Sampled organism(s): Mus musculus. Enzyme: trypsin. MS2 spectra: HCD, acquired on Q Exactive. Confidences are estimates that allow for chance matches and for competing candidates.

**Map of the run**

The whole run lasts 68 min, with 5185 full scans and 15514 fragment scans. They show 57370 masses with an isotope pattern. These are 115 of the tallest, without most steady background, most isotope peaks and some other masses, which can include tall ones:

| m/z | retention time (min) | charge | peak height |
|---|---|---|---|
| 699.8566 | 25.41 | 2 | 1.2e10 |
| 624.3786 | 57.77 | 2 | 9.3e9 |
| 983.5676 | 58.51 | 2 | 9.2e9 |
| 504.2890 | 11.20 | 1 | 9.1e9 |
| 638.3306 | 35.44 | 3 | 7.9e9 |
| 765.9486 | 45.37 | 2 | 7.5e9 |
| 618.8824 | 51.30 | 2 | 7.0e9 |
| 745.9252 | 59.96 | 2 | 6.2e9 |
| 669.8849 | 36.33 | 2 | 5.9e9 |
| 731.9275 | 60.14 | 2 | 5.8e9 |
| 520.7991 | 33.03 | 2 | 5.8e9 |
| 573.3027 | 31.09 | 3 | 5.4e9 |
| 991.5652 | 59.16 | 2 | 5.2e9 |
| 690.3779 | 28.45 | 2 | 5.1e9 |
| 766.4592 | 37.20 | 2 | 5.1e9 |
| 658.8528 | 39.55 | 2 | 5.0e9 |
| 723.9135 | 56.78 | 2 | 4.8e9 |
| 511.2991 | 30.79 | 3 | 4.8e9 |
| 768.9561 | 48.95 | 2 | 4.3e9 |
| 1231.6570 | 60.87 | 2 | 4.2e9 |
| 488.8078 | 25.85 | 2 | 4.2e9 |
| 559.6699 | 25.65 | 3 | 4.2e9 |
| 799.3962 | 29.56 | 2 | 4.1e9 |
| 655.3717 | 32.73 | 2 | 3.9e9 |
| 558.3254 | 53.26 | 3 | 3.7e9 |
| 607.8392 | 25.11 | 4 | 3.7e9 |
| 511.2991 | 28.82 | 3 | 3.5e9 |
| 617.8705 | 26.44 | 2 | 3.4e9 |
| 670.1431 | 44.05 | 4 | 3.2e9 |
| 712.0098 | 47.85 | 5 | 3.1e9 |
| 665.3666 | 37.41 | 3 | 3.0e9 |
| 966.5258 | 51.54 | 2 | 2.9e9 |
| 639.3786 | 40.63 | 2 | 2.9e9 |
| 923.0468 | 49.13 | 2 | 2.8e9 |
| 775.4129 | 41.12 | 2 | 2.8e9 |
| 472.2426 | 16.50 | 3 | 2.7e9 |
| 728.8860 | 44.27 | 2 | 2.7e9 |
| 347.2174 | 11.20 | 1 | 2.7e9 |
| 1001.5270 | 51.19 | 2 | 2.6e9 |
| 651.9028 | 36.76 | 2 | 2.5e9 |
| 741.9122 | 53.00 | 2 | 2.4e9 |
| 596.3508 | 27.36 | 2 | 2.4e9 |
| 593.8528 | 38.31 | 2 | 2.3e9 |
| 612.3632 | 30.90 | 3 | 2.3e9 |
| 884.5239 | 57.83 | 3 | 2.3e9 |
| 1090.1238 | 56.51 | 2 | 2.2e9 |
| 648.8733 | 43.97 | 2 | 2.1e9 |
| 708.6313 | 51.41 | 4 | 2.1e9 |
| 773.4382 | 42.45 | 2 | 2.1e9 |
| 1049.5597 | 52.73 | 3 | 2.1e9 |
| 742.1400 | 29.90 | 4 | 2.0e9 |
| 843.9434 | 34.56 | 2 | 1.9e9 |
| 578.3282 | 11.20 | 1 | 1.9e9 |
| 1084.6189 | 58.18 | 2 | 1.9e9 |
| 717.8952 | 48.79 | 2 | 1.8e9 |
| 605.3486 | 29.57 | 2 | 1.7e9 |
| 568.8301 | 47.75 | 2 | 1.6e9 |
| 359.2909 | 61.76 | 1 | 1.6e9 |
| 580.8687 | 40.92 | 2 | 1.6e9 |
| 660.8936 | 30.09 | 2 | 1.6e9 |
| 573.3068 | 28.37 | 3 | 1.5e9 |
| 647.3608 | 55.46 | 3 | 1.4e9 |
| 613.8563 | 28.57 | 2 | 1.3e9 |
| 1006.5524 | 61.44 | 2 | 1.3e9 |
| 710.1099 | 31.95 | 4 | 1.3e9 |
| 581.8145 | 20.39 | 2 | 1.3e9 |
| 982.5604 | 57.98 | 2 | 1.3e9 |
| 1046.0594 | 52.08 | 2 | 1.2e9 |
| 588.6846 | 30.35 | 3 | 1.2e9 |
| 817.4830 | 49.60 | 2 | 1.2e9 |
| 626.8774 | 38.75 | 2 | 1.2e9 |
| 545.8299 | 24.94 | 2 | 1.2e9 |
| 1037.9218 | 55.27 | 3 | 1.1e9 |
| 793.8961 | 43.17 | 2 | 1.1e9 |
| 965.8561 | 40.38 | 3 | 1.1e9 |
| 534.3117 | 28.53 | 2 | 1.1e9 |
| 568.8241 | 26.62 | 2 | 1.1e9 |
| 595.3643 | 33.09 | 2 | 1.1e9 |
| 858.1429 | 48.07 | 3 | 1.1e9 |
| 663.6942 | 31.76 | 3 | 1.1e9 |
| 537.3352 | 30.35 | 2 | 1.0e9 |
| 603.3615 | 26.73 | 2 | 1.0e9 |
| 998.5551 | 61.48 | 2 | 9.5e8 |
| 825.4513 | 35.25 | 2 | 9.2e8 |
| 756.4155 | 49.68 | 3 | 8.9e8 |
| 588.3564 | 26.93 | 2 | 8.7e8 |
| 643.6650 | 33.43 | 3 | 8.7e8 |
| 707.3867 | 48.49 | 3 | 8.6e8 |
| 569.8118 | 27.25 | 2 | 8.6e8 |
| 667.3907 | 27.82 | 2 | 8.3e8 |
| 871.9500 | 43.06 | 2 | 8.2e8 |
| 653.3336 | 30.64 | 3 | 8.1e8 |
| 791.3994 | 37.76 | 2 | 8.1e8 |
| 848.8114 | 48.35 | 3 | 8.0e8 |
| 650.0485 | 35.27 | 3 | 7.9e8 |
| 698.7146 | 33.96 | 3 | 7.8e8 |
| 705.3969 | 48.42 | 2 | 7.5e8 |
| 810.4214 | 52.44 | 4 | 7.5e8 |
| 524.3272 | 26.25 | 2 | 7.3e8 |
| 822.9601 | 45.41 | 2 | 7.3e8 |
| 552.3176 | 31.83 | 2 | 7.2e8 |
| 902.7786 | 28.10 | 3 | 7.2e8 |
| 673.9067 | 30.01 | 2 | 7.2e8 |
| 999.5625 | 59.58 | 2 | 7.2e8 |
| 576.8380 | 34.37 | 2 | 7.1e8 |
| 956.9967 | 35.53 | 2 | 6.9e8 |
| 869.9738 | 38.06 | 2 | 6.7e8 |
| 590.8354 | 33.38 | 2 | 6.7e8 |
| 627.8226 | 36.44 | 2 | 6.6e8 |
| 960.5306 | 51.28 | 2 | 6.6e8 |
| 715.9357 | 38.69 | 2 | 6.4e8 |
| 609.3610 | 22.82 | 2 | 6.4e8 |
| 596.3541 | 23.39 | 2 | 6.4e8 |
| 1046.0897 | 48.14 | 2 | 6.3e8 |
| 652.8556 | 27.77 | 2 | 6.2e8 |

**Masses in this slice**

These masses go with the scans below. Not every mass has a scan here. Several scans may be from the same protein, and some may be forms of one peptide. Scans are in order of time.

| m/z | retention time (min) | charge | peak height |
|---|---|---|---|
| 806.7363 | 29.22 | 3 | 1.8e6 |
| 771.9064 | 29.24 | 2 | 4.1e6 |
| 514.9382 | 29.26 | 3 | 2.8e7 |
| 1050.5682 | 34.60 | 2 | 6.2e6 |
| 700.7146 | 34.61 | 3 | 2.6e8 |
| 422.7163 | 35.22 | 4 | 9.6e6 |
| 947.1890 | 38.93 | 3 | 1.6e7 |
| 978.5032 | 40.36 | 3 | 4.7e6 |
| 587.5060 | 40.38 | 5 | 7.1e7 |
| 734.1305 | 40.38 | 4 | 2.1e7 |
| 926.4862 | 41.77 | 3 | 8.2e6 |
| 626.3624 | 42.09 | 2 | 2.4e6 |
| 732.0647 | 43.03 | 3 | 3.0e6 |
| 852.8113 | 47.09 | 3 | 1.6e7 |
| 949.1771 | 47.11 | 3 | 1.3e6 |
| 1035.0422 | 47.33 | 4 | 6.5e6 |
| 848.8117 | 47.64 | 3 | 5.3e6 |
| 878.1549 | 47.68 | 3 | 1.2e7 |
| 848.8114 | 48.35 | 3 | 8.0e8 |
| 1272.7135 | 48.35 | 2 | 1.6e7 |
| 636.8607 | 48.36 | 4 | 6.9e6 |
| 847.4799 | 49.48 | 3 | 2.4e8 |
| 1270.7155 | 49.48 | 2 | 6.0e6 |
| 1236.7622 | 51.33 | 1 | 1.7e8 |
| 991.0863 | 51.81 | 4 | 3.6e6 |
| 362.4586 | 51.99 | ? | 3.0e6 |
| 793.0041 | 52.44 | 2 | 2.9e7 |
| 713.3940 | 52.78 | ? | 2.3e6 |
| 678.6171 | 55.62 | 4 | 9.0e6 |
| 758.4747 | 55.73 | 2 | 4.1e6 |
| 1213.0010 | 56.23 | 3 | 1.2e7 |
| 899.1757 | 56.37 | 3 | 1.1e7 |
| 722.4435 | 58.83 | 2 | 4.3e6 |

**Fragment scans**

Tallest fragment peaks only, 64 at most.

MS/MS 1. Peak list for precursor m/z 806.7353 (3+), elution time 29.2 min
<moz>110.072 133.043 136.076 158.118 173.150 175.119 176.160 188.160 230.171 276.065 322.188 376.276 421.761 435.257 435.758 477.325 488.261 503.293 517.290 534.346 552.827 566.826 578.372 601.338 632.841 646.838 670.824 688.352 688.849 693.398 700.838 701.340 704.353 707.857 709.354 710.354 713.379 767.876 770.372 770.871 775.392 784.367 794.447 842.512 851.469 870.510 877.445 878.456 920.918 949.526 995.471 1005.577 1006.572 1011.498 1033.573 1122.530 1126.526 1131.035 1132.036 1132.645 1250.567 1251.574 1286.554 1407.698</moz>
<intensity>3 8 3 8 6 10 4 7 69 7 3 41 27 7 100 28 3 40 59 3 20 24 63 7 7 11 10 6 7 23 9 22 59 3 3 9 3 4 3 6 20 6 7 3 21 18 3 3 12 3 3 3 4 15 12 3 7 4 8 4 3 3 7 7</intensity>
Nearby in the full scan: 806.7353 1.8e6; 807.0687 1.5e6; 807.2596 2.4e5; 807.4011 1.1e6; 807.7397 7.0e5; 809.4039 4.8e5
Top candidate: [+229.1629]-D[-18.0106]K[+229.1629]GEYVC[+57.0215]DC[+57.0215]GTDTTK[+229.1629]
Confidence in the match: 80%
Alternative assignments: [+229.1629]-DK[+229.1629]GE[-18.0106]YVC[+57.0215]DC[+57.0215]GTDTTK[+229.1629] - 10%
Source protein: Titin (Ttn, A2ASS6)
Labelled peaks (top candidate): 133.043 [immonium C(cam)], 136.076 [immonium Y], 230.171 [intact tag], 276.065 [internal C[+57.0215]D], 376.276 [y1], 435.758 [b4^2], 477.325 [y2], 517.290 [b5^2], 566.826 [b6^2], 578.372 [y3], 646.838 [b7^2], 693.398 [y4], 704.353 [b8^2], 784.367 [b9^2], 794.447 [y5], 842.512 [a4], 851.469 [y6], 870.510 [b4], 920.918 [b12^2], 1005.577 [a5], 1011.498 [y7], 1033.573 [b5], 1126.526 [y8], 1132.645 [b6], 1286.554 [y9], 1407.698 [b8]

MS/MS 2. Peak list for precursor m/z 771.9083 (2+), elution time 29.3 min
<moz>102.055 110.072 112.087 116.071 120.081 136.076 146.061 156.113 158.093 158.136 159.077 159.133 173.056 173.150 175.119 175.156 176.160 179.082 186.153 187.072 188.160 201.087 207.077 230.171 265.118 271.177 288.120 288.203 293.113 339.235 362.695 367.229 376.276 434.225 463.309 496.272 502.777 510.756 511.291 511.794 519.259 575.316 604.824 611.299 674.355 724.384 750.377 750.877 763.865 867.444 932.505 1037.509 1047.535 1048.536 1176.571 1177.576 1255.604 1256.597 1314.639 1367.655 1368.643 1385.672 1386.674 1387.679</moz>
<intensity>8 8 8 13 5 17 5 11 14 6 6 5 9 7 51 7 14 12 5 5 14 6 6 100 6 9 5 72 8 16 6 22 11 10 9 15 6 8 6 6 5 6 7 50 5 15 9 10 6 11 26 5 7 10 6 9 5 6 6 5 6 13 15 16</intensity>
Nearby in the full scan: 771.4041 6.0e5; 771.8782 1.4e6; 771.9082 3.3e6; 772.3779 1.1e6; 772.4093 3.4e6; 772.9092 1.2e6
Top candidate: [+229.1629]-HEDLE[+14.0157]TSAELR
Confidence in the match: 90%
Alternative assignments: none found
Source protein: Titin (Ttn, A2ASS6)
Labelled peaks: 102.055 [immonium E], 110.072 [immonium H], 112.087 [immonium R-17], 158.093 [y1-17], 159.077 [internal SA], 175.119 [y1], 201.087 [internal AE], 230.171 [intact tag], 271.177 [y2-17], 288.120 [internal SAE], 288.203 [y2], 339.235 [a1], 367.229 [b1], 434.225 [b5^2], 496.272 [b2], 519.259 [b7-18^2], 575.316 [y5], 611.299 [b3], 724.384 [b4], 867.444 [b5], 932.505 [y8], 1037.509 [b7-18], 1047.535 [y9], 1176.571 [y10], 1255.604 [b9], 1256.597 [b9 M+1]

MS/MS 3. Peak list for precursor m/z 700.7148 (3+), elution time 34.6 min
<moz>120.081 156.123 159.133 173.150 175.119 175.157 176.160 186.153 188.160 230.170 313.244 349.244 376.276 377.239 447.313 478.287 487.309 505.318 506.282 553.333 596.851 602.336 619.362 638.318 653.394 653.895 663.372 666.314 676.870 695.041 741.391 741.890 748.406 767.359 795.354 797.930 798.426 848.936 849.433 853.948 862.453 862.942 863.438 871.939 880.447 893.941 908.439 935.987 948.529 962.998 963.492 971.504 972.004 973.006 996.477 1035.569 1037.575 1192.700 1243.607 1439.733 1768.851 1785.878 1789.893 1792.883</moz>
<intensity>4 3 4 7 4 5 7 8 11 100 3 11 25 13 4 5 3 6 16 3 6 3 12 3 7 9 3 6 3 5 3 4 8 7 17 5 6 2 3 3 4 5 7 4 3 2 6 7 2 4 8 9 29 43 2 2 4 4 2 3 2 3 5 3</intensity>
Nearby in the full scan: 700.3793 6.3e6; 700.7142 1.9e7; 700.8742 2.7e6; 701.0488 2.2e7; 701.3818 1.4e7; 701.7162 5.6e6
Top candidate: [+229.1629]-FEC[+57.0215]EISK[+229.1629]ENEK[+229.1629]
Confidence in the match: 99%
Alternative assignments: none found
Source protein: Titin (Ttn, A2ASS6)
Labelled peaks: 120.081 [immonium F], 230.170 [intact tag], 349.244 [a1], 376.276 [y1], 377.239 [b1], 478.287 [a2], 487.309 [y2-18], 505.318 [y2], 506.282 [b2], 553.333 [y5^2], 596.851 [y6^2], 602.336 [y3-17], 619.362 [y3], 638.318 [a3], 653.394 [y7^2], 653.895 [y7^2 M+1], 666.314 [b3], 676.870 [b7^2], 695.041 [p-17^3], 741.391 [b8^2], 741.890 [b8^2 M+1], 748.406 [y4], 767.359 [a4], 795.354 [b4], 797.930 [y9^2], 798.426 [y9^2 M+1], 862.453 [y10^2], 880.447 [a5], 908.439 [b5], 1192.700 [y6]

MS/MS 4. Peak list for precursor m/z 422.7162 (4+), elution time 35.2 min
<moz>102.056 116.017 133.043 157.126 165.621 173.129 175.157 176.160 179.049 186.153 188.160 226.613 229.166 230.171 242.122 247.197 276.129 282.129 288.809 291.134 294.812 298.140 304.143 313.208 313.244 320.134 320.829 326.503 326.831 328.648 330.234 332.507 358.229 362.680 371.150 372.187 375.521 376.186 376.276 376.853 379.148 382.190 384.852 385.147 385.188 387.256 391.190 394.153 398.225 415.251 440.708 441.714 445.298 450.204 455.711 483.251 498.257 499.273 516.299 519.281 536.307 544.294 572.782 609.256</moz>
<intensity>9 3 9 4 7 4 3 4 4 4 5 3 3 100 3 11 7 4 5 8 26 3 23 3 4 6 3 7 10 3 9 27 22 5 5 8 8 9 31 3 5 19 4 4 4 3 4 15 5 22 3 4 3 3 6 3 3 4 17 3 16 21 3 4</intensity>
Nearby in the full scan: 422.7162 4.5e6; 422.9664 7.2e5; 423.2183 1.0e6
Top candidate: [+229.1629]-QGESIQLEC[+57.0215]K[+229.1629], carrying a calcium ion in place of two protons (+37.947 Da) at an undetermined site
Confidence in the match: 90%
Alternative assignments: none found
Source protein: Titin (Ttn, A2ASS6)
Labelled peaks: 102.056 [immonium E], 133.043 [immonium C(cam)], 230.171 [intact tag], 330.234 [a1], 358.229 [b1], 376.276 [y1], 387.256 [a2], 398.225 [b2-17], 415.251 [b2], 516.299 [a3], 519.281 [y2-17], 536.307 [y2], 544.294 [b3], 572.782 [y7^2]

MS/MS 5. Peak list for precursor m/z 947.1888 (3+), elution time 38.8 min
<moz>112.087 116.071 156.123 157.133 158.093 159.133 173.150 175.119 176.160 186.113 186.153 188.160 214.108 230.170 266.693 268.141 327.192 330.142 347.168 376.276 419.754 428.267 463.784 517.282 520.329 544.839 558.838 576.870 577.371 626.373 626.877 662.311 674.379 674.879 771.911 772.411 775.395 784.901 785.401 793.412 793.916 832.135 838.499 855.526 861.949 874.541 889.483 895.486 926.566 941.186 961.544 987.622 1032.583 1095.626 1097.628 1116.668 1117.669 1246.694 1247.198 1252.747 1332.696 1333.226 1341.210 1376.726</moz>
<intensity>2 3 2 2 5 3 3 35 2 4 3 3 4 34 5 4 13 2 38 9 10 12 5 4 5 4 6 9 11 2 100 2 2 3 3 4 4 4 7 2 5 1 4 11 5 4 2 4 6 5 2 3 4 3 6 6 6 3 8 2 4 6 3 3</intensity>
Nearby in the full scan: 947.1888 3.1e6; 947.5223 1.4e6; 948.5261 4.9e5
Top candidate: [+229.1629]-GTEK[+229.1629]LEPSNK[+229.1629]YEISIDGDR with an M+1 precursor
Confidence in the match: 90%
Alternative assignments: none found
Source protein: Titin (Ttn, A2ASS6)
Labelled peaks: 112.087 [immonium R-17], 158.093 [y1-17], 175.119 [y1], 230.170 [intact tag], 330.142 [y3-17], 347.168 [y3], 517.282 [b3], 558.838 [b6^2], 662.311 [y6], 775.395 [y7], 861.949 [y13^2], 874.541 [b4], 941.186 [p-17^3], 987.622 [b5], 1032.583 [b12^2], 1116.668 [b6], 1117.669 [b6 M+1], 1246.694 [b16^2], 1247.198 [b16^2 M+1]

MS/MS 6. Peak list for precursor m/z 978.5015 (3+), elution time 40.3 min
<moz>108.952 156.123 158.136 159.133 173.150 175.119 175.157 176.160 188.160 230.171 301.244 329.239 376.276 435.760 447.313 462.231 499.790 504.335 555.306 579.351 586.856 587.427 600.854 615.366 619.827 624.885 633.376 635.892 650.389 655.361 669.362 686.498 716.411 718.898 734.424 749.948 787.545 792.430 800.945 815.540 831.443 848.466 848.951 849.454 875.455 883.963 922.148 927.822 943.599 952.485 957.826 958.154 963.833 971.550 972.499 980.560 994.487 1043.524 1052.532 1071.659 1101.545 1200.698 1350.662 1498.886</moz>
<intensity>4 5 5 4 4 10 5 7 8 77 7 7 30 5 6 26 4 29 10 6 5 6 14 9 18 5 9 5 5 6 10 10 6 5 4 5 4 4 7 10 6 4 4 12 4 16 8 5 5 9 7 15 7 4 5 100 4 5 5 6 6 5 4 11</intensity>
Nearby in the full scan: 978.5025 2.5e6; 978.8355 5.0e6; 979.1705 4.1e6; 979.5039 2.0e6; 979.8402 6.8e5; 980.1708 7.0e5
Top candidate: [+229.1629]-VK[+229.1629]EQQEVVFNC[+57.0215]EVNTEGAK[+229.1629] and a calcium ion in place of two protons (+37.947 Da), position not fixed by the fragments
Confidence in the match: 90%
Alternative assignments: none found
Source protein: Titin (Ttn, A2ASS6)
Labelled peaks: 230.171 [intact tag], 301.244 [a1], 329.239 [b1], 376.276 [y1], 447.313 [y2], 504.335 [y3], 615.366 [y4-18], 619.827 [b6^2], 633.376 [y4], 669.362 [b7^2], 686.498 [b2], 716.411 [y5-18], 718.898 [b8^2], 734.424 [y5], 787.545 [a3], 792.430 [b9^2], 815.540 [b3], 831.443 [y6-17], 848.466 [y6], 849.454 [b10^2], 943.599 [b4], 972.499 [p-18^3], 1043.524 [b13^2], 1071.659 [b5], 1350.662 [y10]

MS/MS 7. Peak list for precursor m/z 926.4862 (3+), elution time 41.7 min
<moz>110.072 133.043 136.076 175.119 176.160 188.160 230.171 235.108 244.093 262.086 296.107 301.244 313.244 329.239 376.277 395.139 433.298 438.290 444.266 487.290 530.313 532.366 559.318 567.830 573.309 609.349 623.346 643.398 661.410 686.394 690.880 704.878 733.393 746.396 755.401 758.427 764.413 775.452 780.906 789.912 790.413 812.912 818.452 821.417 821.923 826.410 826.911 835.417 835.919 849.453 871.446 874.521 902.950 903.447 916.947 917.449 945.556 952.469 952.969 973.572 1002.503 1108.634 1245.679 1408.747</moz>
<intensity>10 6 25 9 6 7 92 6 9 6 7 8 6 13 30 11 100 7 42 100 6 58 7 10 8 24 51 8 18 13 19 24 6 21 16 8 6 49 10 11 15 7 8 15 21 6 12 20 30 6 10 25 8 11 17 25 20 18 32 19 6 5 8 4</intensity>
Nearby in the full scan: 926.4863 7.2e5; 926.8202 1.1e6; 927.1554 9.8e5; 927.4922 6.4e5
Top candidate: [+229.1629]-VDK[+229.1629]GDSGQYTC[+57.0215]YAVNEVGK[+229.1629]
Confidence in the match: 99%
Alternative assignments: none found
Source protein: Titin (Ttn, A2ASS6)
Labelled peaks: 133.043 [immonium C(cam)], 136.076 [immonium Y], 230.171 [intact tag], 235.108 [internal YA], 244.093 [internal NE], 262.086 [internal TC[+57.0215]], 301.244 [a1], 329.239 [b1], 376.277 [y1], 395.139 [internal C[+57.0215]YA], 433.298 [y2], 444.266 [b2], 487.290 [b5^2], 530.313 [internal DK[+229.1629]G], 532.366 [y3], 559.318 [b7^2], 623.346 [b8^2], 643.398 [y4-18], 661.410 [y4], 704.878 [b9^2], 746.396 [b10-18^2], 755.401 [b10^2], 758.427 [y5-17], 775.452 [y5], 826.410 [b11-18^2], 826.911 [b11-17^2], 835.417 [b11^2], 835.919 [b11^2 M+1], 874.521 [y6], 902.950 [y14^2], 903.447 [y14^2 M+1], 916.947 [b12^2], 917.449 [b12^2 M+1], 945.556 [y7], 952.469 [b13^2], 952.969 [b13^2 M+1], 973.572 [b5], 1245.679 [b8], 1408.747 [b9]

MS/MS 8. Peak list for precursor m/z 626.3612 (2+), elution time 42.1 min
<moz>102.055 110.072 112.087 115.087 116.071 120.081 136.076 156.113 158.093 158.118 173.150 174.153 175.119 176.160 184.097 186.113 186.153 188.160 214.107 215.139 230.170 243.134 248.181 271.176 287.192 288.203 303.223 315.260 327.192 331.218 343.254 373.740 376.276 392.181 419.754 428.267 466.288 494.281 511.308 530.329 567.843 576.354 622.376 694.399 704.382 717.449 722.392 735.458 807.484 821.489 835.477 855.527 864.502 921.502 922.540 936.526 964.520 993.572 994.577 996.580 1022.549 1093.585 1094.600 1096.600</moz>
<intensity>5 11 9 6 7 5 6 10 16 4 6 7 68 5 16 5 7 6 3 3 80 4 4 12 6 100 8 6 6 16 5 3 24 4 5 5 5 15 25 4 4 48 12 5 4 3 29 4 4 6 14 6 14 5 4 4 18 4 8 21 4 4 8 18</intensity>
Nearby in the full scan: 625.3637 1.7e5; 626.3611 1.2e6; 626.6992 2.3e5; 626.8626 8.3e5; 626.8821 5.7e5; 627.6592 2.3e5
Top candidate: [+229.1629]-TYK[+100.0160]LEIR
Confidence in the match: 90%
Alternative assignments: none found
Source protein: Titin (Ttn, A2ASS6)
Labelled peaks: 102.055 [immonium E], 112.087 [immonium R-17], 136.076 [immonium Y], 158.093 [y1-17], 175.119 [y1], 215.139 [internal LE-28], 230.170 [intact tag], 243.134 [internal LE], 271.176 [y2-17], 288.203 [y2], 303.223 [a1], 331.218 [b1], 392.181 [internal YK[+100.0160]], 466.288 [a2], 494.281 [b2], 530.329 [y4], 694.399 [a3], 704.382 [b3-18], 722.392 [b3], 807.484 [a4], 835.477 [b4], 921.502 [y6], 936.526 [a5], 964.520 [b5]

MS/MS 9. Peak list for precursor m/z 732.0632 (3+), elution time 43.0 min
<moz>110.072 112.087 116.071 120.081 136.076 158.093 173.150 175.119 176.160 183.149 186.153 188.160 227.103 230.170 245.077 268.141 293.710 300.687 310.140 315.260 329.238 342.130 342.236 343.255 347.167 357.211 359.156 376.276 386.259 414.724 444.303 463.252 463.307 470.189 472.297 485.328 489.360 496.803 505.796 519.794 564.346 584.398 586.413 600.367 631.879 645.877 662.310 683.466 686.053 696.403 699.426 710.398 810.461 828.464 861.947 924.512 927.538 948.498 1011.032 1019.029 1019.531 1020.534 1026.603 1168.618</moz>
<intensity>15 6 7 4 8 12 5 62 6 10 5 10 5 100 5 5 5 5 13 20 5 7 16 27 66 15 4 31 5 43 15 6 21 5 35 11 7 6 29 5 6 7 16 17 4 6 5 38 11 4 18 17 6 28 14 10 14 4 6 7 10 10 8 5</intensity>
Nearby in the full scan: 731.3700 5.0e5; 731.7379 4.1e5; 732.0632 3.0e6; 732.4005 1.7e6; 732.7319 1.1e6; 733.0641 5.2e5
Top candidate: [+229.1629]-LEPSNK[+229.1629]YEISIDGDR
Confidence in the match: 99%
Alternative assignments: none found
Source protein: Titin (Ttn, A2ASS6)
Labelled peaks: 112.087 [immonium R-17], 136.076 [immonium Y], 158.093 [y1-17], 175.119 [y1], 230.170 [intact tag], 315.260 [a1], 343.255 [b1], 347.167 [y3], 444.303 [a2], 472.297 [b2], 564.346 [b6^2], 645.877 [b7^2], 662.310 [y6], 710.398 [b8^2], 810.461 [b10^2], 861.947 [y13^2], 924.512 [b12^2], 948.498 [internal PSNK[+229.1629]YE]

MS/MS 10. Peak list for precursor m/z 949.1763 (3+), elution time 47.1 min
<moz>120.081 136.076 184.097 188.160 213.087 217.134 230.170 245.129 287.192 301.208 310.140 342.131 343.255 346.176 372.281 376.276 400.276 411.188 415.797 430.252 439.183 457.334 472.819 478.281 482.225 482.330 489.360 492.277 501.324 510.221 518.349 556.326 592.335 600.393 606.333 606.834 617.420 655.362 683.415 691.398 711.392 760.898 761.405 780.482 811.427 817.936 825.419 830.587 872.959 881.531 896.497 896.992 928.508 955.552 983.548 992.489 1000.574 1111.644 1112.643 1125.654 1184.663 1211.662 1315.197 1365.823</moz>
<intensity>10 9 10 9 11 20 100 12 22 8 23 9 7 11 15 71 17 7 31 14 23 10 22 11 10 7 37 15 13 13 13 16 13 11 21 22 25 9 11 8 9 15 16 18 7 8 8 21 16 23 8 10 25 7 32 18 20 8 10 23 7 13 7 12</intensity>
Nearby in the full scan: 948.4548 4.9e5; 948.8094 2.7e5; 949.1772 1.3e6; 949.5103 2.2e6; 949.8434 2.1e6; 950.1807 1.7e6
Top candidate: [+229.1629]-LRPGSGGEK[+100.0160]PPDEAPFTYQLK[+229.1629]
Confidence in the match: 90%
Alternative assignments: none found
Source protein: Titin (Ttn, A2ASS6)
Labelled peaks: 120.081 [immonium F], 136.076 [immonium Y], 230.170 [intact tag], 310.140 [internal PPD], 342.131 [internal PDE], 343.255 [b1], 346.176 [internal PFT], 376.276 [y1], 439.183 [internal PPDE], 482.330 [b2-17], 489.360 [y2], 492.277 [b8^2], 510.221 [internal PPDEA], 600.393 [y3-17], 606.333 [b9^2], 606.834 [b9^2 M+1], 617.420 [y3], 760.898 [b12^2], 761.405 [b12^2 M+1], 780.482 [y4], 817.936 [y12^2], 825.419 [b13^2], 881.531 [y5], 955.552 [a8], 983.548 [b8], 1125.654 [y7], 1211.662 [b9]

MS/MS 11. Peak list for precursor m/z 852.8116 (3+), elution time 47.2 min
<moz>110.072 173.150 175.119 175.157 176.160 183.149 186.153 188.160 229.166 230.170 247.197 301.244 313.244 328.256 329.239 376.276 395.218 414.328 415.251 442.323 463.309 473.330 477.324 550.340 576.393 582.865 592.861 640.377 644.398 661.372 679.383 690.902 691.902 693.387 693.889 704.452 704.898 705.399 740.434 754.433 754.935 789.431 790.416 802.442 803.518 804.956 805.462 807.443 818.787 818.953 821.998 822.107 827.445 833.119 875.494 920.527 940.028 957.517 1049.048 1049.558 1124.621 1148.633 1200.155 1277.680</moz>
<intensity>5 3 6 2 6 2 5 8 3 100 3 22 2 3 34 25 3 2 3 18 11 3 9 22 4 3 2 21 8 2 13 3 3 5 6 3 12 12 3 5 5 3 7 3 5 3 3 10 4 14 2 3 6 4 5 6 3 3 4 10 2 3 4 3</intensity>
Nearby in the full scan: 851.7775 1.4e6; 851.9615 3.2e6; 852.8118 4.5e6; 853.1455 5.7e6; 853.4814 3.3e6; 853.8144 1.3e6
Top candidate: [+229.1629]-VLW[+15.9949]YK[+229.1629]DEVEIQESSK[+229.1629]
Confidence in the match: 90%
Alternative assignments: none found
Source protein: Titin (Ttn, A2ASS6)
Labelled peaks: 230.170 [intact tag], 301.244 [a1], 329.239 [b1], 376.276 [y1], 395.218 [y5-18^2], 414.328 [a2], 442.323 [b2], 463.309 [y2], 550.340 [y3], 582.865 [b5^2], 640.377 [b6^2], 644.398 [b3], 661.372 [y4-18], 679.383 [y4], 704.898 [b7^2], 705.399 [b7^2 M+1], 754.433 [b8^2], 754.935 [b8^2 M+1], 789.431 [y5-18], 790.416 [y5-17], 807.443 [y5], 818.953 [b9^2], 875.494 [b10^2], 920.527 [y6], 1049.048 [y13-18^2], 1148.633 [y8], 1277.680 [y9]

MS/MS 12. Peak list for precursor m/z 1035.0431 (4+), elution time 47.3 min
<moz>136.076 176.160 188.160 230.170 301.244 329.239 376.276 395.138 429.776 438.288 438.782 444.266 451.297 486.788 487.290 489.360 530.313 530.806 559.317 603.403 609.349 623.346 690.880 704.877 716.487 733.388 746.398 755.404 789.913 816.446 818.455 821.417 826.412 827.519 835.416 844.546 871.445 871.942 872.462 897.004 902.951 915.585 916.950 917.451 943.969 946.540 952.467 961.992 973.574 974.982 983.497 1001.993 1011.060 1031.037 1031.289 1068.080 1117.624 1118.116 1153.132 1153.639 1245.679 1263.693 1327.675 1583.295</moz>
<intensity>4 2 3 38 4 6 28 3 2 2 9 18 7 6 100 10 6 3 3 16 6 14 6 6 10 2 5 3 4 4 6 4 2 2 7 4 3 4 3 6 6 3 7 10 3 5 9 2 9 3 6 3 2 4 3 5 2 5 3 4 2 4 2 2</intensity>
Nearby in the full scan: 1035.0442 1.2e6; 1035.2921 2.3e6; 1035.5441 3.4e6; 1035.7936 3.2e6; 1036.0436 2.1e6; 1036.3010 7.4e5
Compared with scan 7, this peptide measures about 1359.71 Da heavier. The peaks in common include that scan's b8, b8^2, b9^2, b10^2, b11^2, b12^2, b13^2 and y1.
Top candidate: [+229.1629]-VDK[+229.1629]GDSGQYTC[+57.0215]YAVNEVGK[+229.1629]DSC[+57.0215]TAQLNIK[+229.1629]
Confidence in the match: 99%
Alternative assignments: none found
Source protein: Titin (Ttn, A2ASS6)
Labelled peaks: 136.076 [immonium Y], 230.170 [intact tag], 301.244 [a1], 329.239 [b1], 376.276 [y1], 395.138 [internal C[+57.0215]YA], 429.776 [b4^2], 444.266 [b2], 487.290 [b5^2], 489.360 [y2], 530.313 [internal DK[+229.1629]G], 530.806 [b6^2], 559.317 [b7^2], 603.403 [y3], 623.346 [b8^2], 704.877 [b9^2], 716.487 [y4], 746.398 [b10-18^2], 755.404 [b10^2], 826.412 [b11-18^2], 827.519 [y5-17], 835.416 [b11^2], 844.546 [y5], 897.004 [y12^2], 915.585 [y6], 916.950 [b12^2], 917.451 [b12^2 M+1], 946.540 [y13^2], 952.467 [b13^2], 973.574 [b5], 1001.993 [b14^2], 1011.060 [y14^2], 1068.080 [y15^2], 1117.624 [b7], 1153.132 [y17^2], 1153.639 [y17^2 M+1], 1245.679 [b8], 1263.693 [y9]

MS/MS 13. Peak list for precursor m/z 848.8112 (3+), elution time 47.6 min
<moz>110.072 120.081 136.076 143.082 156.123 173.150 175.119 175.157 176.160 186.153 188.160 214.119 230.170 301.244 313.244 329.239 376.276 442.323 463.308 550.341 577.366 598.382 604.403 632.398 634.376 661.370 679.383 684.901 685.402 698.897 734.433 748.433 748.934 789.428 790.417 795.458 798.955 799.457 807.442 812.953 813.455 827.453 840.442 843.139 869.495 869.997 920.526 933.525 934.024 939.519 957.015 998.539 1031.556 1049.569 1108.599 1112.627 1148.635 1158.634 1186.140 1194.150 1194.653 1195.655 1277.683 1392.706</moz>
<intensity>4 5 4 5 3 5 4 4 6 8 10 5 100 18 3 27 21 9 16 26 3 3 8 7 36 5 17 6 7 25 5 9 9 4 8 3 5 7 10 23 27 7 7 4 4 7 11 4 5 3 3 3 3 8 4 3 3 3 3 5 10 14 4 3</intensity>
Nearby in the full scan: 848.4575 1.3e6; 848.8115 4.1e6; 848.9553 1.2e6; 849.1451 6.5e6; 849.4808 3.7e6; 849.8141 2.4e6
Against scan 11, this peptide measures about 12.00 Da lighter. Shared peaks include scan 11's y1, y2, y3, y4, y5, y6, y8 and y9. Shifted by that mass, divided by the ion's charge: that scan's b3 to 632.398, b6^2 to 634.376, b7^2 to 698.897, b8^2 to 748.433, b9^2 to 812.953.
Top candidate: [+229.1629]-VLW[+3.9949]YK[+229.1629]DEVEIQESSK[+229.1629]
Confidence in the match: 90%
Alternative assignments: none found
Source protein: Titin (Ttn, A2ASS6)
Labelled peaks: 136.076 [immonium Y], 230.170 [intact tag], 301.244 [a1], 329.239 [b1], 376.276 [y1], 442.323 [b2], 463.308 [y2], 550.341 [y3], 604.403 [a3], 632.398 [b3], 634.376 [b6^2], 661.370 [y4-18], 679.383 [y4], 698.897 [b7^2], 748.433 [b8^2], 748.934 [b8^2 M+1], 789.428 [y5-18], 790.417 [y5-17], 795.458 [b4], 807.442 [y5], 812.953 [b9^2], 813.455 [b9^2 M+1], 843.139 [p-17^3], 869.495 [b10^2], 869.997 [b10^2 M+1], 920.526 [y6], 933.525 [b11^2], 934.024 [b11^2 M+1], 957.015 [y12^2], 1031.556 [y7-18], 1049.569 [y7], 1108.599 [y14^2], 1148.635 [y8], 1277.683 [y9], 1392.706 [y10]

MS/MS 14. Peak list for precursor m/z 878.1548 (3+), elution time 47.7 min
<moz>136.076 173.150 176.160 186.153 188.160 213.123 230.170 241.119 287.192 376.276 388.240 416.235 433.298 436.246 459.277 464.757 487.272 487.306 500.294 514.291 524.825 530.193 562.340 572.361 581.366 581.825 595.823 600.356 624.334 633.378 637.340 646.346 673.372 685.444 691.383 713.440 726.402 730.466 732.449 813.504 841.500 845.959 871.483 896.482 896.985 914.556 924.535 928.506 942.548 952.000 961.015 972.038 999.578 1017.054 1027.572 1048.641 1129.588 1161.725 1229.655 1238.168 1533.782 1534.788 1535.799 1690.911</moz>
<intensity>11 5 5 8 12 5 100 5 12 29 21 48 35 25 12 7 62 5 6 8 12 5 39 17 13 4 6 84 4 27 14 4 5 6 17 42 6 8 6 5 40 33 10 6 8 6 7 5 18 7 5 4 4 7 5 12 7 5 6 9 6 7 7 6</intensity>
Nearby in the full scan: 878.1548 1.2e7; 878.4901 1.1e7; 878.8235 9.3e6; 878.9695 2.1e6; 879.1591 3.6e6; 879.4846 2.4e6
Top candidate: [+229.1629]-GEALLQTPE[+14.0157]C[+57.0215]EIK[+229.1629]EEGK[+229.1629]
Confidence in the match: 45%
Alternative assignments: [+229.1629]-GEALLQTPEC[+57.0215]E[+14.0157]IK[+229.1629]EEGK[+229.1629] - 45%
Source protein: Titin (Ttn, A2ASS6)
Labelled peaks (top candidate): 213.123 [internal PE[+14.0157]-28], 230.170 [intact tag], 241.119 [internal PE[+14.0157]], 287.192 [b1], 376.276 [y1], 388.240 [a2], 416.235 [b2], 433.298 [y2], 459.277 [a3], 487.272 [b3], 487.306 [internal K[+229.1629]E], 524.825 [y5^2], 530.193 [internal PE[+14.0157]C[+57.0215]E], 562.340 [y3], 572.361 [y6-18^2], 581.366 [y6^2], 600.356 [b4], 673.372 [y4-18], 685.444 [a5], 691.383 [y4], 713.440 [b5], 813.504 [a6], 841.500 [b6], 845.959 [y10^2], 896.482 [y11^2], 896.985 [y11^2 M+1], 914.556 [a7], 924.535 [b7-18], 942.548 [b7], 952.000 [y12-17^2], 1017.054 [y13^2], 1048.641 [y5], 1161.725 [y6], 1690.911 [y10]

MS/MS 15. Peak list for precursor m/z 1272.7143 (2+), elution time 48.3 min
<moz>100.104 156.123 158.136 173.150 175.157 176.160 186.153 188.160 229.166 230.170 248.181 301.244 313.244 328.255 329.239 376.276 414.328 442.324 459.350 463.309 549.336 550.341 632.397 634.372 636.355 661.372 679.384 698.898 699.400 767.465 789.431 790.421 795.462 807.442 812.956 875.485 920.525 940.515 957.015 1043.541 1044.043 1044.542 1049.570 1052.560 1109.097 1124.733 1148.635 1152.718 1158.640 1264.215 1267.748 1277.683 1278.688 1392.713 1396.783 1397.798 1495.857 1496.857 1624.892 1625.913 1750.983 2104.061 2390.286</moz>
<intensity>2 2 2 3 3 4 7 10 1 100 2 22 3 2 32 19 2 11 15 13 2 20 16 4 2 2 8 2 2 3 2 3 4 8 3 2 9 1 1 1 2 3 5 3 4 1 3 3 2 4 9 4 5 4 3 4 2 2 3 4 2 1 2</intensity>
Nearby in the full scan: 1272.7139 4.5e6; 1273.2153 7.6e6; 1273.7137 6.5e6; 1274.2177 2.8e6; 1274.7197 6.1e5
The same neutral mass as scan 13, in a different charge state. Recurring here: that scan's y4, y5, y6, y7, y8, y9, y10 and y12^2.
Top candidate: [+229.1629]-VLW[+3.9949]YK[+229.1629]DEVEIQESSK[+229.1629]
Confidence in the match: 90%
Alternative assignments: none found
Source protein: Titin (Ttn, A2ASS6)
Labelled peaks: 230.170 [intact tag], 301.244 [a1], 329.239 [b1], 376.276 [y1], 414.328 [a2], 442.324 [b2], 463.309 [y2], 550.341 [y3], 632.397 [b3], 636.355 [internal YK[+229.1629]D], 661.372 [y4-18], 679.384 [y4], 698.898 [b7^2], 699.400 [b7^2 M+1], 767.465 [a4], 789.431 [y5-18], 790.421 [y5-17], 795.462 [b4], 807.442 [y5], 812.956 [b9^2], 875.485 [y11^2], 920.525 [y6], 957.015 [y12^2], 1043.541 [y13-17^2], 1044.043 [y13-17^2 M+1], 1044.542 [y13-17^2 M+2], 1049.570 [y7], 1148.635 [y8], 1152.718 [b5], 1267.748 [b6], 1277.683 [y9], 1278.688 [y9 M+1], 1392.713 [y10], 1396.783 [b7], 1495.857 [b8], 1496.857 [b8 M+1], 1624.892 [b9]

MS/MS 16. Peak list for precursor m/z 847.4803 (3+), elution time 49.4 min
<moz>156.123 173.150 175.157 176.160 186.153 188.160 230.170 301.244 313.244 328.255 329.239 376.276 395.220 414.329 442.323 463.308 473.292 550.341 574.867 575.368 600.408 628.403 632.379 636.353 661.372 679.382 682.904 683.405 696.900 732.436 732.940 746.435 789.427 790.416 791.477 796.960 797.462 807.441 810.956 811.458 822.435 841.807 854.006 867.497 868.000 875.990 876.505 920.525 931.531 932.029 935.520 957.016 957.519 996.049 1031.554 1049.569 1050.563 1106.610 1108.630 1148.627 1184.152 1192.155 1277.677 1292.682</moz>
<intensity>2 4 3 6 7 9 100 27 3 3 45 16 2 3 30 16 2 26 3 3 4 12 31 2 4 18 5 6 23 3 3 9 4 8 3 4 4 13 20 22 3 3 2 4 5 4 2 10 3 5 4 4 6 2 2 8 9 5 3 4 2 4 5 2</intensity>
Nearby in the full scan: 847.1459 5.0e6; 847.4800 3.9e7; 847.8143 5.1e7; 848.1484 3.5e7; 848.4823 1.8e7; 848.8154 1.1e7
Against scan 13, the neutral mass is about 3.99 Da lighter. Recurring here: that scan's y3, y4, y5, y6, y7, y8, y9 and y12^2. Moved by the same mass, divided by the ion's charge: scan 13's b3 to 628.403, b6^2 to 632.379, b7^2 to 696.900, b8^2 to 746.435, b9^2 to 810.956.
Top candidate: [+229.1629]-VLWYK[+229.1629]DEVEIQESSK[+229.1629]
Confidence in the match: 99%
Alternative assignments: none found
Source protein: Titin (Ttn, A2ASS6)
Labelled peaks: 230.170 [intact tag], 301.244 [a1], 329.239 [b1], 376.276 [y1], 395.220 [y5-18^2], 414.329 [a2], 442.323 [b2], 463.308 [y2], 473.292 [internal K[+229.1629]D], 550.341 [y3], 574.867 [b5^2], 575.368 [b5^2 M+1], 600.408 [a3], 628.403 [b3], 632.379 [b6^2], 636.353 [internal YK[+229.1629]D], 661.372 [y4-18], 679.382 [y4], 696.900 [b7^2], 746.435 [b8^2], 789.427 [y5-18], 790.416 [y5-17], 807.441 [y5], 810.956 [b9^2], 811.458 [b9^2 M+1], 822.435 [internal WYK[+229.1629]D], 841.807 [p-17^3], 867.497 [b10^2], 868.000 [b10^2 M+1], 920.525 [y6], 931.531 [b11^2], 932.029 [b11^2 M+1], 957.016 [y12^2], 957.519 [y12^2 M+1], 996.049 [b12^2], 1031.554 [y7-18], 1049.569 [y7], 1050.563 [y7 M+1], 1148.627 [y8], 1277.677 [y9]

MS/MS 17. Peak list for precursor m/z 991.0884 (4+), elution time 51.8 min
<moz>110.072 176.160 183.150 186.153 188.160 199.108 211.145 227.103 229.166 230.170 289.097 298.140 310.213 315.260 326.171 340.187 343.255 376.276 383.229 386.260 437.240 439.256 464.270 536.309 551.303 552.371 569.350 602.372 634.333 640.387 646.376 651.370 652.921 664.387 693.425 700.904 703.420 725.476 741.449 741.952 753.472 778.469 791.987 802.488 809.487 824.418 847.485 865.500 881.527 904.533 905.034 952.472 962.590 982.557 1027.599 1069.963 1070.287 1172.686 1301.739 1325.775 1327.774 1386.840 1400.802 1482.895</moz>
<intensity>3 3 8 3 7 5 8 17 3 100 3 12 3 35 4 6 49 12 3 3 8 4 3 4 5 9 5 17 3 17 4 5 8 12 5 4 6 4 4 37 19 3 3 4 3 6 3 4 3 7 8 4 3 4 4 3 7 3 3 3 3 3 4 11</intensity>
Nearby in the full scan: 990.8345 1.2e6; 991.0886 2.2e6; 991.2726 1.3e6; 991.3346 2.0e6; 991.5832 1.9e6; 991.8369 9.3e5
Top candidate: [+229.1629]-IPEAIPPK[+229.1629]PESPPLEVPEVPPK[+229.1629]EVTPEK[+229.1629] with an M+1 precursor
Confidence in the match: 99%
Alternative assignments: none found
Source protein: Titin (Ttn, A2ASS6)
Labelled peaks: 183.150 [internal IP-28], 199.108 [internal TP], 211.145 [internal IP], 227.103 [internal PE], 230.170 [intact tag], 298.140 [internal PEA], 315.260 [a1], 326.171 [internal EVP], 340.187 [internal PLE], 343.255 [b1], 376.276 [y1], 437.240 [internal PPLE], 439.256 [internal PLEV], 536.309 [internal PPLEV], 552.371 [internal PPK[+229.1629]], 569.350 [b3], 602.372 [y3], 640.387 [b4], 652.921 [b8^2], 693.425 [y8^2], 703.420 [y4], 725.476 [a5], 741.952 [y9^2], 753.472 [b5], 778.469 [internal PPK[+229.1629]PE], 802.488 [y5], 809.487 [b11^2], 865.500 [internal PPK[+229.1629]PES], 881.527 [internal PPK[+229.1629]EVT], 904.533 [y12^2], 905.034 [y12^2 M+1], 1027.599 [b15^2], 1069.963 [y23^3], 1327.774 [b21-18^2], 1482.895 [y9]

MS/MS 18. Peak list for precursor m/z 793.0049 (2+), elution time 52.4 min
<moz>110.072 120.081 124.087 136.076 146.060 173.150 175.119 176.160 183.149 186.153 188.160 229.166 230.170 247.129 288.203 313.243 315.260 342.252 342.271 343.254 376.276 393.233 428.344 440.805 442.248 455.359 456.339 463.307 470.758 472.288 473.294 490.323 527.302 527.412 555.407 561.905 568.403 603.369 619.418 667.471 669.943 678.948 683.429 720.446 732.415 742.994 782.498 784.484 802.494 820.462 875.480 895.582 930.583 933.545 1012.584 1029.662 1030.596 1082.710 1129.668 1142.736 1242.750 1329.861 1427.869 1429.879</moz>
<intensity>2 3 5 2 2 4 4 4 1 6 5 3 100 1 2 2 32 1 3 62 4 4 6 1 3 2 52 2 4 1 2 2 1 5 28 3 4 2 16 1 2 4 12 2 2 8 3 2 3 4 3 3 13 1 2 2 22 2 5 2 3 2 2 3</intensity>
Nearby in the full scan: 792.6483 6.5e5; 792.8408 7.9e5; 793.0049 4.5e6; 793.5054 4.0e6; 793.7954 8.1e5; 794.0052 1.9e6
Top candidate: [+229.1629]-IIVPLK[+100.0160]DTK[+229.1629]
Confidence in the match: 90%
Alternative assignments: none found
Source protein: Titin (Ttn, A2ASS6)
Labelled peaks: 230.170 [intact tag], 315.260 [a1], 343.254 [b1], 376.276 [y1], 428.344 [a2], 456.339 [b2], 527.412 [a3], 555.407 [b3], 784.484 [p-17^2], 820.462 [y4], 933.545 [y5], 1012.584 [y6-18], 1030.596 [y6], 1129.668 [y7], 1242.750 [y8]

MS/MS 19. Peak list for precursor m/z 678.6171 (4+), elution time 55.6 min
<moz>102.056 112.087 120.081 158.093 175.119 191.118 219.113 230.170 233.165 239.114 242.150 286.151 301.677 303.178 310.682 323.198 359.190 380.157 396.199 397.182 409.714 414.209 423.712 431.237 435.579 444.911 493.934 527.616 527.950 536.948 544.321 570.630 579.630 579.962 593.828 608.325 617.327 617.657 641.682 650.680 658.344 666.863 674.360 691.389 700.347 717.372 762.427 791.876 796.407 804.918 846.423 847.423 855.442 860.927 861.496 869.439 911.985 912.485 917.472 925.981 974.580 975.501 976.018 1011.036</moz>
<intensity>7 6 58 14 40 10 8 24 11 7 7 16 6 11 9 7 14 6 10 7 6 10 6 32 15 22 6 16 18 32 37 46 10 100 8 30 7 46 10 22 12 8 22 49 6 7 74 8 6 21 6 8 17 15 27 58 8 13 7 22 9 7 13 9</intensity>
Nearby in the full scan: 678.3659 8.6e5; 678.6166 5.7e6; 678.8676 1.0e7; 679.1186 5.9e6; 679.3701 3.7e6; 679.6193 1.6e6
Top candidate: [+229.1629]-SERDEK[+229.1629]EFEELVAFIQQR
Confidence in the match: 99%
Alternative assignments: none found
Source protein: Titin (Ttn, A2ASS6)
Labelled peaks: 102.056 [immonium E], 112.087 [immonium R-17], 120.081 [immonium F], 158.093 [y1-17], 175.119 [y1], 191.118 [internal AF-28], 219.113 [internal AF], 230.170 [intact tag], 242.150 [internal IQ], 286.151 [y2-17], 301.677 [b3^2], 303.178 [y2], 359.190 [b4^2], 414.209 [y3-17], 423.712 [b5^2], 431.237 [y3], 444.911 [b7^3], 493.934 [b8^3], 536.948 [b9^3], 544.321 [y4], 579.962 [b10^3], 593.828 [b6-17^2], 608.325 [y10-17^2], 617.657 [b11^3], 650.680 [b12^3], 658.344 [b7-17^2], 666.863 [b7^2], 674.360 [b13^3], 691.389 [y5], 700.347 [b4-17], 717.372 [b4], 762.427 [y6], 796.407 [b9-17^2], 804.918 [b9^2], 846.423 [b5], 860.927 [b10-17^2], 861.496 [y7], 869.439 [b10^2], 917.472 [b11-17^2], 925.981 [b11^2], 974.580 [y8], 1011.036 [b13^2]

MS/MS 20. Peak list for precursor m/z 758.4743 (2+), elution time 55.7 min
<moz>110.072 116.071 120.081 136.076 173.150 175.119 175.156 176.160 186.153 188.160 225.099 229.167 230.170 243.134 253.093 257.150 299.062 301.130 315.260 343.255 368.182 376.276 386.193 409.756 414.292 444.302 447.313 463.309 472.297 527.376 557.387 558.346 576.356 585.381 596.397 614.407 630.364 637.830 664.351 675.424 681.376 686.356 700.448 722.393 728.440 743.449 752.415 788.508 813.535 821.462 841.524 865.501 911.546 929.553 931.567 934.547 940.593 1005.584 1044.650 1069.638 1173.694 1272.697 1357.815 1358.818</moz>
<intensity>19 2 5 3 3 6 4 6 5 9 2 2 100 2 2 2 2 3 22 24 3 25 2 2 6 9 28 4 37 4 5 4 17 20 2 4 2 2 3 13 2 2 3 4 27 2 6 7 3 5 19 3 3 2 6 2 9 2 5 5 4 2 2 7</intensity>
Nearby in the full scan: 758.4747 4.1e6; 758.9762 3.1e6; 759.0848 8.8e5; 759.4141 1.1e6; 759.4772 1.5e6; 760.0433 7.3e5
Top candidate: [+229.1629]-IELE[+14.0157]LVEAK[+229.1629]
Confidence in the match: 90%
Alternative assignments: none found
Source protein: Titin (Ttn, A2ASS6)
Labelled peaks: 230.170 [intact tag], 243.134 [internal EL], 257.150 [internal LE[+14.0157]], 315.260 [a1], 343.255 [b1], 368.182 [internal ELE[+14.0157]-18], 376.276 [y1], 386.193 [internal ELE[+14.0157]], 444.302 [a2], 447.313 [y2], 472.297 [b2], 557.387 [a3], 558.346 [y3-18], 576.356 [y3], 585.381 [b3], 675.424 [y4], 700.448 [a4], 728.440 [b4], 788.508 [y5], 841.524 [b5], 931.567 [y6], 940.593 [b6], 1044.650 [y7], 1069.638 [b7], 1173.694 [y8]

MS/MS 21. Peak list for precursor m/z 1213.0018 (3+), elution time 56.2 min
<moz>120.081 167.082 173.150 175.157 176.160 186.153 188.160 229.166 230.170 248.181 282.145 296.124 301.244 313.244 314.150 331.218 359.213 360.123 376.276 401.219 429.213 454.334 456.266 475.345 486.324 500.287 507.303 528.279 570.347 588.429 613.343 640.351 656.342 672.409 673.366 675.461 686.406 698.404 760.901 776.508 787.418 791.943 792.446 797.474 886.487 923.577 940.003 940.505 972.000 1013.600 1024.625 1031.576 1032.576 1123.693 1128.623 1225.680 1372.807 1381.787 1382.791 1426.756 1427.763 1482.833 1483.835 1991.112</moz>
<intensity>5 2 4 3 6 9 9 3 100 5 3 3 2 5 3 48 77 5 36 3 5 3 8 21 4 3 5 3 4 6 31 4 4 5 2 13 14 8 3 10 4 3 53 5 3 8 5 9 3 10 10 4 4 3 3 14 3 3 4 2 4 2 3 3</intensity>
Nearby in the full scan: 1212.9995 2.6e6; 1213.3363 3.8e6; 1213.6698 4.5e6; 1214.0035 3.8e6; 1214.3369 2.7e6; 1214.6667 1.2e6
Top candidate: [+229.1629]-EPPSFVQK[+229.1629]PDPM[+15.9949]DVLTGSNVTFTSIVK[+229.1629]
Confidence in the match: 99%
Alternative assignments: none found
Source protein: Titin (Ttn, A2ASS6)
Labelled peaks: 120.081 [immonium F], 230.170 [intact tag], 282.145 [internal PPS], 331.218 [a1], 359.213 [b1], 360.123 [internal DPM[+15.9949]], 376.276 [y1], 429.213 [internal PPSF], 456.266 [b2], 475.345 [y2], 486.324 [internal QK[+229.1629]], 528.279 [internal PPSFV], 570.347 [internal K[+229.1629]PD], 588.429 [y3], 640.351 [b4], 656.342 [internal PPSFVQ], 675.461 [y4], 686.406 [b8^2], 698.404 [internal QK[+229.1629]PD], 776.508 [y5], 787.418 [b5], 792.446 [b10^2], 886.487 [b6], 923.577 [y6], 972.000 [b13^2], 1024.625 [y7], 1123.693 [y8], 1381.787 [y11], 1382.791 [y11 M+1], 1482.833 [y12], 1483.835 [y12 M+1]

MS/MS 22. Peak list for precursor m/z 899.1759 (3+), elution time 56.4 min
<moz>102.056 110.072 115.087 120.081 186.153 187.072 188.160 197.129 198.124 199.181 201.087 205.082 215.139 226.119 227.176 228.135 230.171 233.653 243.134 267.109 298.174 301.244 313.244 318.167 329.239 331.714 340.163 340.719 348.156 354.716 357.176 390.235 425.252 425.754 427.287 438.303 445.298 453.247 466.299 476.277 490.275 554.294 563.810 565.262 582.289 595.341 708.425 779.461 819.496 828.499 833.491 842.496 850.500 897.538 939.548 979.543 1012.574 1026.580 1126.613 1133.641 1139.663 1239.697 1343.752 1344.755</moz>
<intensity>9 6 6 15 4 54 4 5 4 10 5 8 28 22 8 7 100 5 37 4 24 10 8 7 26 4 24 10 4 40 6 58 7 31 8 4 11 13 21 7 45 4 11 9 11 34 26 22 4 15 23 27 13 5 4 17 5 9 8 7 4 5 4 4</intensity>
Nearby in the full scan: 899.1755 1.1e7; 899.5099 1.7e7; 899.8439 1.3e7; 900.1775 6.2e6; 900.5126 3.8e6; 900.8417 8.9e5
Top candidate: [+229.1629]-VHELAAEFISK[+229.1629]PQNLEILEG
Confidence in the match: 99%
Alternative assignments: none found
Source protein: Titin (Ttn, A2ASS6)
Labelled peaks: 102.056 [immonium E], 110.072 [immonium H], 120.081 [immonium F], 187.072 [y2-18], 198.124 [internal PQ-28], 199.181 [internal IL-28], 201.087 [internal AE], 205.082 [y2], 215.139 [internal EL-28], 226.119 [internal PQ], 227.176 [internal IL], 228.135 [internal NL], 230.171 [intact tag], 233.653 [b2^2], 243.134 [internal EL], 267.109 [internal HE], 298.174 [b3^2], 301.244 [a1], 318.167 [y3], 329.239 [b1], 340.163 [internal PQN], 348.156 [internal AEF], 354.716 [b4^2], 357.176 [internal NLE], 390.235 [b5^2], 425.754 [b6^2], 427.287 [internal SK[+229.1629]-18], 438.303 [a2], 445.298 [internal SK[+229.1629]], 453.247 [internal PQNL], 466.299 [b2], 490.275 [b7^2], 563.810 [b8^2], 582.289 [internal PQNLE], 595.341 [b3], 708.425 [b4], 779.461 [b5], 833.491 [b11-18^2], 842.496 [b11^2], 850.500 [b6], 979.543 [b7], 1126.613 [b8], 1239.697 [b9]

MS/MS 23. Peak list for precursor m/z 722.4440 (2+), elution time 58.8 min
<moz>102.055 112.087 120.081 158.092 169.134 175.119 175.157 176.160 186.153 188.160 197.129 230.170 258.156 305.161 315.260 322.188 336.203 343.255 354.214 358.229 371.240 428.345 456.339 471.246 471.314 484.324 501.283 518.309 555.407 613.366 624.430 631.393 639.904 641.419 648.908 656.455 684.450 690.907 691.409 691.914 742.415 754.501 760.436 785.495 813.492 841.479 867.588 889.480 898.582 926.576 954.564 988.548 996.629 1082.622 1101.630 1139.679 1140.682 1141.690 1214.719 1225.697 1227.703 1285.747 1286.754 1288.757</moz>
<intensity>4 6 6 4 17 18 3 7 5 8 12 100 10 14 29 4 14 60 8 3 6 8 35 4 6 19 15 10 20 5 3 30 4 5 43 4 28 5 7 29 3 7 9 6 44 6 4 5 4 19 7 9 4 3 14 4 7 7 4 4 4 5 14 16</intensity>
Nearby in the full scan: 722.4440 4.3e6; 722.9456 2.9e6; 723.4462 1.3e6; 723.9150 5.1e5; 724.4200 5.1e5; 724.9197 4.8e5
Top candidate: [+229.1629]-LIVEELPVRF
Confidence in the match: 99%
Alternative assignments: none found
Source protein: Titin (Ttn, A2ASS6)
Labelled peaks: 102.055 [immonium E], 112.087 [immonium R-17], 120.081 [immonium F], 169.134 [internal PV-28], 197.129 [internal PV], 230.170 [intact tag], 305.161 [y2-17], 315.260 [a1], 322.188 [y2], 343.255 [b1], 428.345 [a2], 456.339 [b2], 471.246 [internal IVEE], 501.283 [y4-17], 518.309 [y4], 555.407 [b3], 631.393 [y5], 639.904 [b9^2], 656.455 [a4], 684.450 [b4], 760.436 [y6], 785.495 [a5], 813.492 [b5], 889.480 [y7], 898.582 [a6], 926.576 [b6], 988.548 [y8], 1101.630 [y9]

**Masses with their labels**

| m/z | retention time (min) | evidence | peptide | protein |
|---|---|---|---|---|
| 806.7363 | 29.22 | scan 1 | [+229.1629]-D[-18.0106]K[+229.1629]GEYVC[+57.0215]DC[+57.0215]GTDTTK[+229.1629] (site uncertain) | Ttn |
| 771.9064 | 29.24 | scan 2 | [+229.1629]-HEDLE[+14.0157]TSAELR | Ttn |
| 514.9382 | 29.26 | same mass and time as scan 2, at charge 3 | [+229.1629]-HEDLE[+14.0157]TSAELR | Ttn |
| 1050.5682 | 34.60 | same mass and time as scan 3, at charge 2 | [+229.1629]-FEC[+57.0215]EISK[+229.1629]ENEK[+229.1629] | Ttn |
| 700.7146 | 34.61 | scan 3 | [+229.1629]-FEC[+57.0215]EISK[+229.1629]ENEK[+229.1629] | Ttn |
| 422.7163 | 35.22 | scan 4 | [+229.1629]-QGESIQLEC[+57.0215]K[+229.1629] with a calcium ion in place of two protons (+37.947 Da) (unlocalised) | Ttn |
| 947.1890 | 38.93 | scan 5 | [+229.1629]-GTEK[+229.1629]LEPSNK[+229.1629]YEISIDGDR with an M+1 precursor | Ttn |
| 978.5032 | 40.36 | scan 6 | [+229.1629]-VK[+229.1629]EQQEVVFNC[+57.0215]EVNTEGAK[+229.1629] with a calcium ion in place of two protons (+37.947 Da); the site is not settled | Ttn |
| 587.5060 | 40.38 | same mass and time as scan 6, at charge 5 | [+229.1629]-VK[+229.1629]EQQEVVFNC[+57.0215]EVNTEGAK[+229.1629], carrying a calcium ion in place of two protons (+37.947 Da) at an undetermined site | Ttn |
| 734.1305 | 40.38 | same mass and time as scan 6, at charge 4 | [+229.1629]-VK[+229.1629]EQQEVVFNC[+57.0215]EVNTEGAK[+229.1629] plus a calcium ion in place of two protons (+37.947 Da), site not determined | Ttn |
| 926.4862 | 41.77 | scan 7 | [+229.1629]-VDK[+229.1629]GDSGQYTC[+57.0215]YAVNEVGK[+229.1629] | Ttn |
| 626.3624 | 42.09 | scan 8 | [+229.1629]-TYK[+100.0160]LEIR | Ttn |
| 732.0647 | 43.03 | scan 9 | [+229.1629]-LEPSNK[+229.1629]YEISIDGDR | Ttn |
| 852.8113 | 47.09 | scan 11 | [+229.1629]-VLW[+15.9949]YK[+229.1629]DEVEIQESSK[+229.1629] | Ttn |
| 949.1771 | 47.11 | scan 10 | [+229.1629]-LRPGSGGEK[+100.0160]PPDEAPFTYQLK[+229.1629] | Ttn |
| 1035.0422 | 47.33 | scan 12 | [+229.1629]-VDK[+229.1629]GDSGQYTC[+57.0215]YAVNEVGK[+229.1629]DSC[+57.0215]TAQLNIK[+229.1629] | Ttn |
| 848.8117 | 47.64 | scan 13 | [+229.1629]-VLW[+3.9949]YK[+229.1629]DEVEIQESSK[+229.1629] | Ttn |
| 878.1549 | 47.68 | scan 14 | [+229.1629]-GEALLQTPE[+14.0157]C[+57.0215]EIK[+229.1629]EEGK[+229.1629] (site uncertain) | Ttn |
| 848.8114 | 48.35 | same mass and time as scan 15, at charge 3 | [+229.1629]-VLW[+3.9949]YK[+229.1629]DEVEIQESSK[+229.1629] | Ttn |
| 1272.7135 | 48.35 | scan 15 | [+229.1629]-VLW[+3.9949]YK[+229.1629]DEVEIQESSK[+229.1629] | Ttn |
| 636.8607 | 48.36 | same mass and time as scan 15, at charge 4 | [+229.1629]-VLW[+3.9949]YK[+229.1629]DEVEIQESSK[+229.1629] | Ttn |
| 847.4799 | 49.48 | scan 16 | [+229.1629]-VLWYK[+229.1629]DEVEIQESSK[+229.1629] | Ttn |
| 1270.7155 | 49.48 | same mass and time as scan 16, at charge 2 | [+229.1629]-VLWYK[+229.1629]DEVEIQESSK[+229.1629] | Ttn |
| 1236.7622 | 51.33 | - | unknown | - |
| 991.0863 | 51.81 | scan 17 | [+229.1629]-IPEAIPPK[+229.1629]PESPPLEVPEVPPK[+229.1629]EVTPEK[+229.1629] with an M+1 precursor | Ttn |
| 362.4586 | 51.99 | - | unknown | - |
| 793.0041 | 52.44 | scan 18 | [+229.1629]-IIVPLK[+100.0160]DTK[+229.1629] | Ttn |
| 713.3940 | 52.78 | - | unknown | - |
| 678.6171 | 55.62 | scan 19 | [+229.1629]-SERDEK[+229.1629]EFEELVAFIQQR | Ttn |
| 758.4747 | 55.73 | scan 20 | [+229.1629]-IELE[+14.0157]LVEAK[+229.1629] | Ttn |
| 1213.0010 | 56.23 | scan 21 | [+229.1629]-EPPSFVQK[+229.1629]PDPM[+15.9949]DVLTGSNVTFTSIVK[+229.1629] | Ttn |
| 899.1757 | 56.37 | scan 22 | [+229.1629]-VHELAAEFISK[+229.1629]PQNLEILEG | Ttn |
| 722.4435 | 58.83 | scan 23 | [+229.1629]-LIVEELPVRF | Ttn |

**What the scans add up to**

- Scans 1, 2, 3, 4, 5, 6, 7, 8, 9, 10, 11, 12, 13, 14, 15, 16, 17, 18, 19, 20, 21, 22 and 23: 20 peptides of Titin (Ttn, A2ASS6). These scans cover residues 7266-7275, 8225-8239, 8661-8687, 9103-9131, 9520-9537, 9581-9599, 9706-9716, 11299-11307, 11856-11883, 12880-12900, 12994-13003, 13416-13422, 13516-13530, 13932-13948, 14182-14192, 14336-14355 and 14431-14458 of its 35213 residues.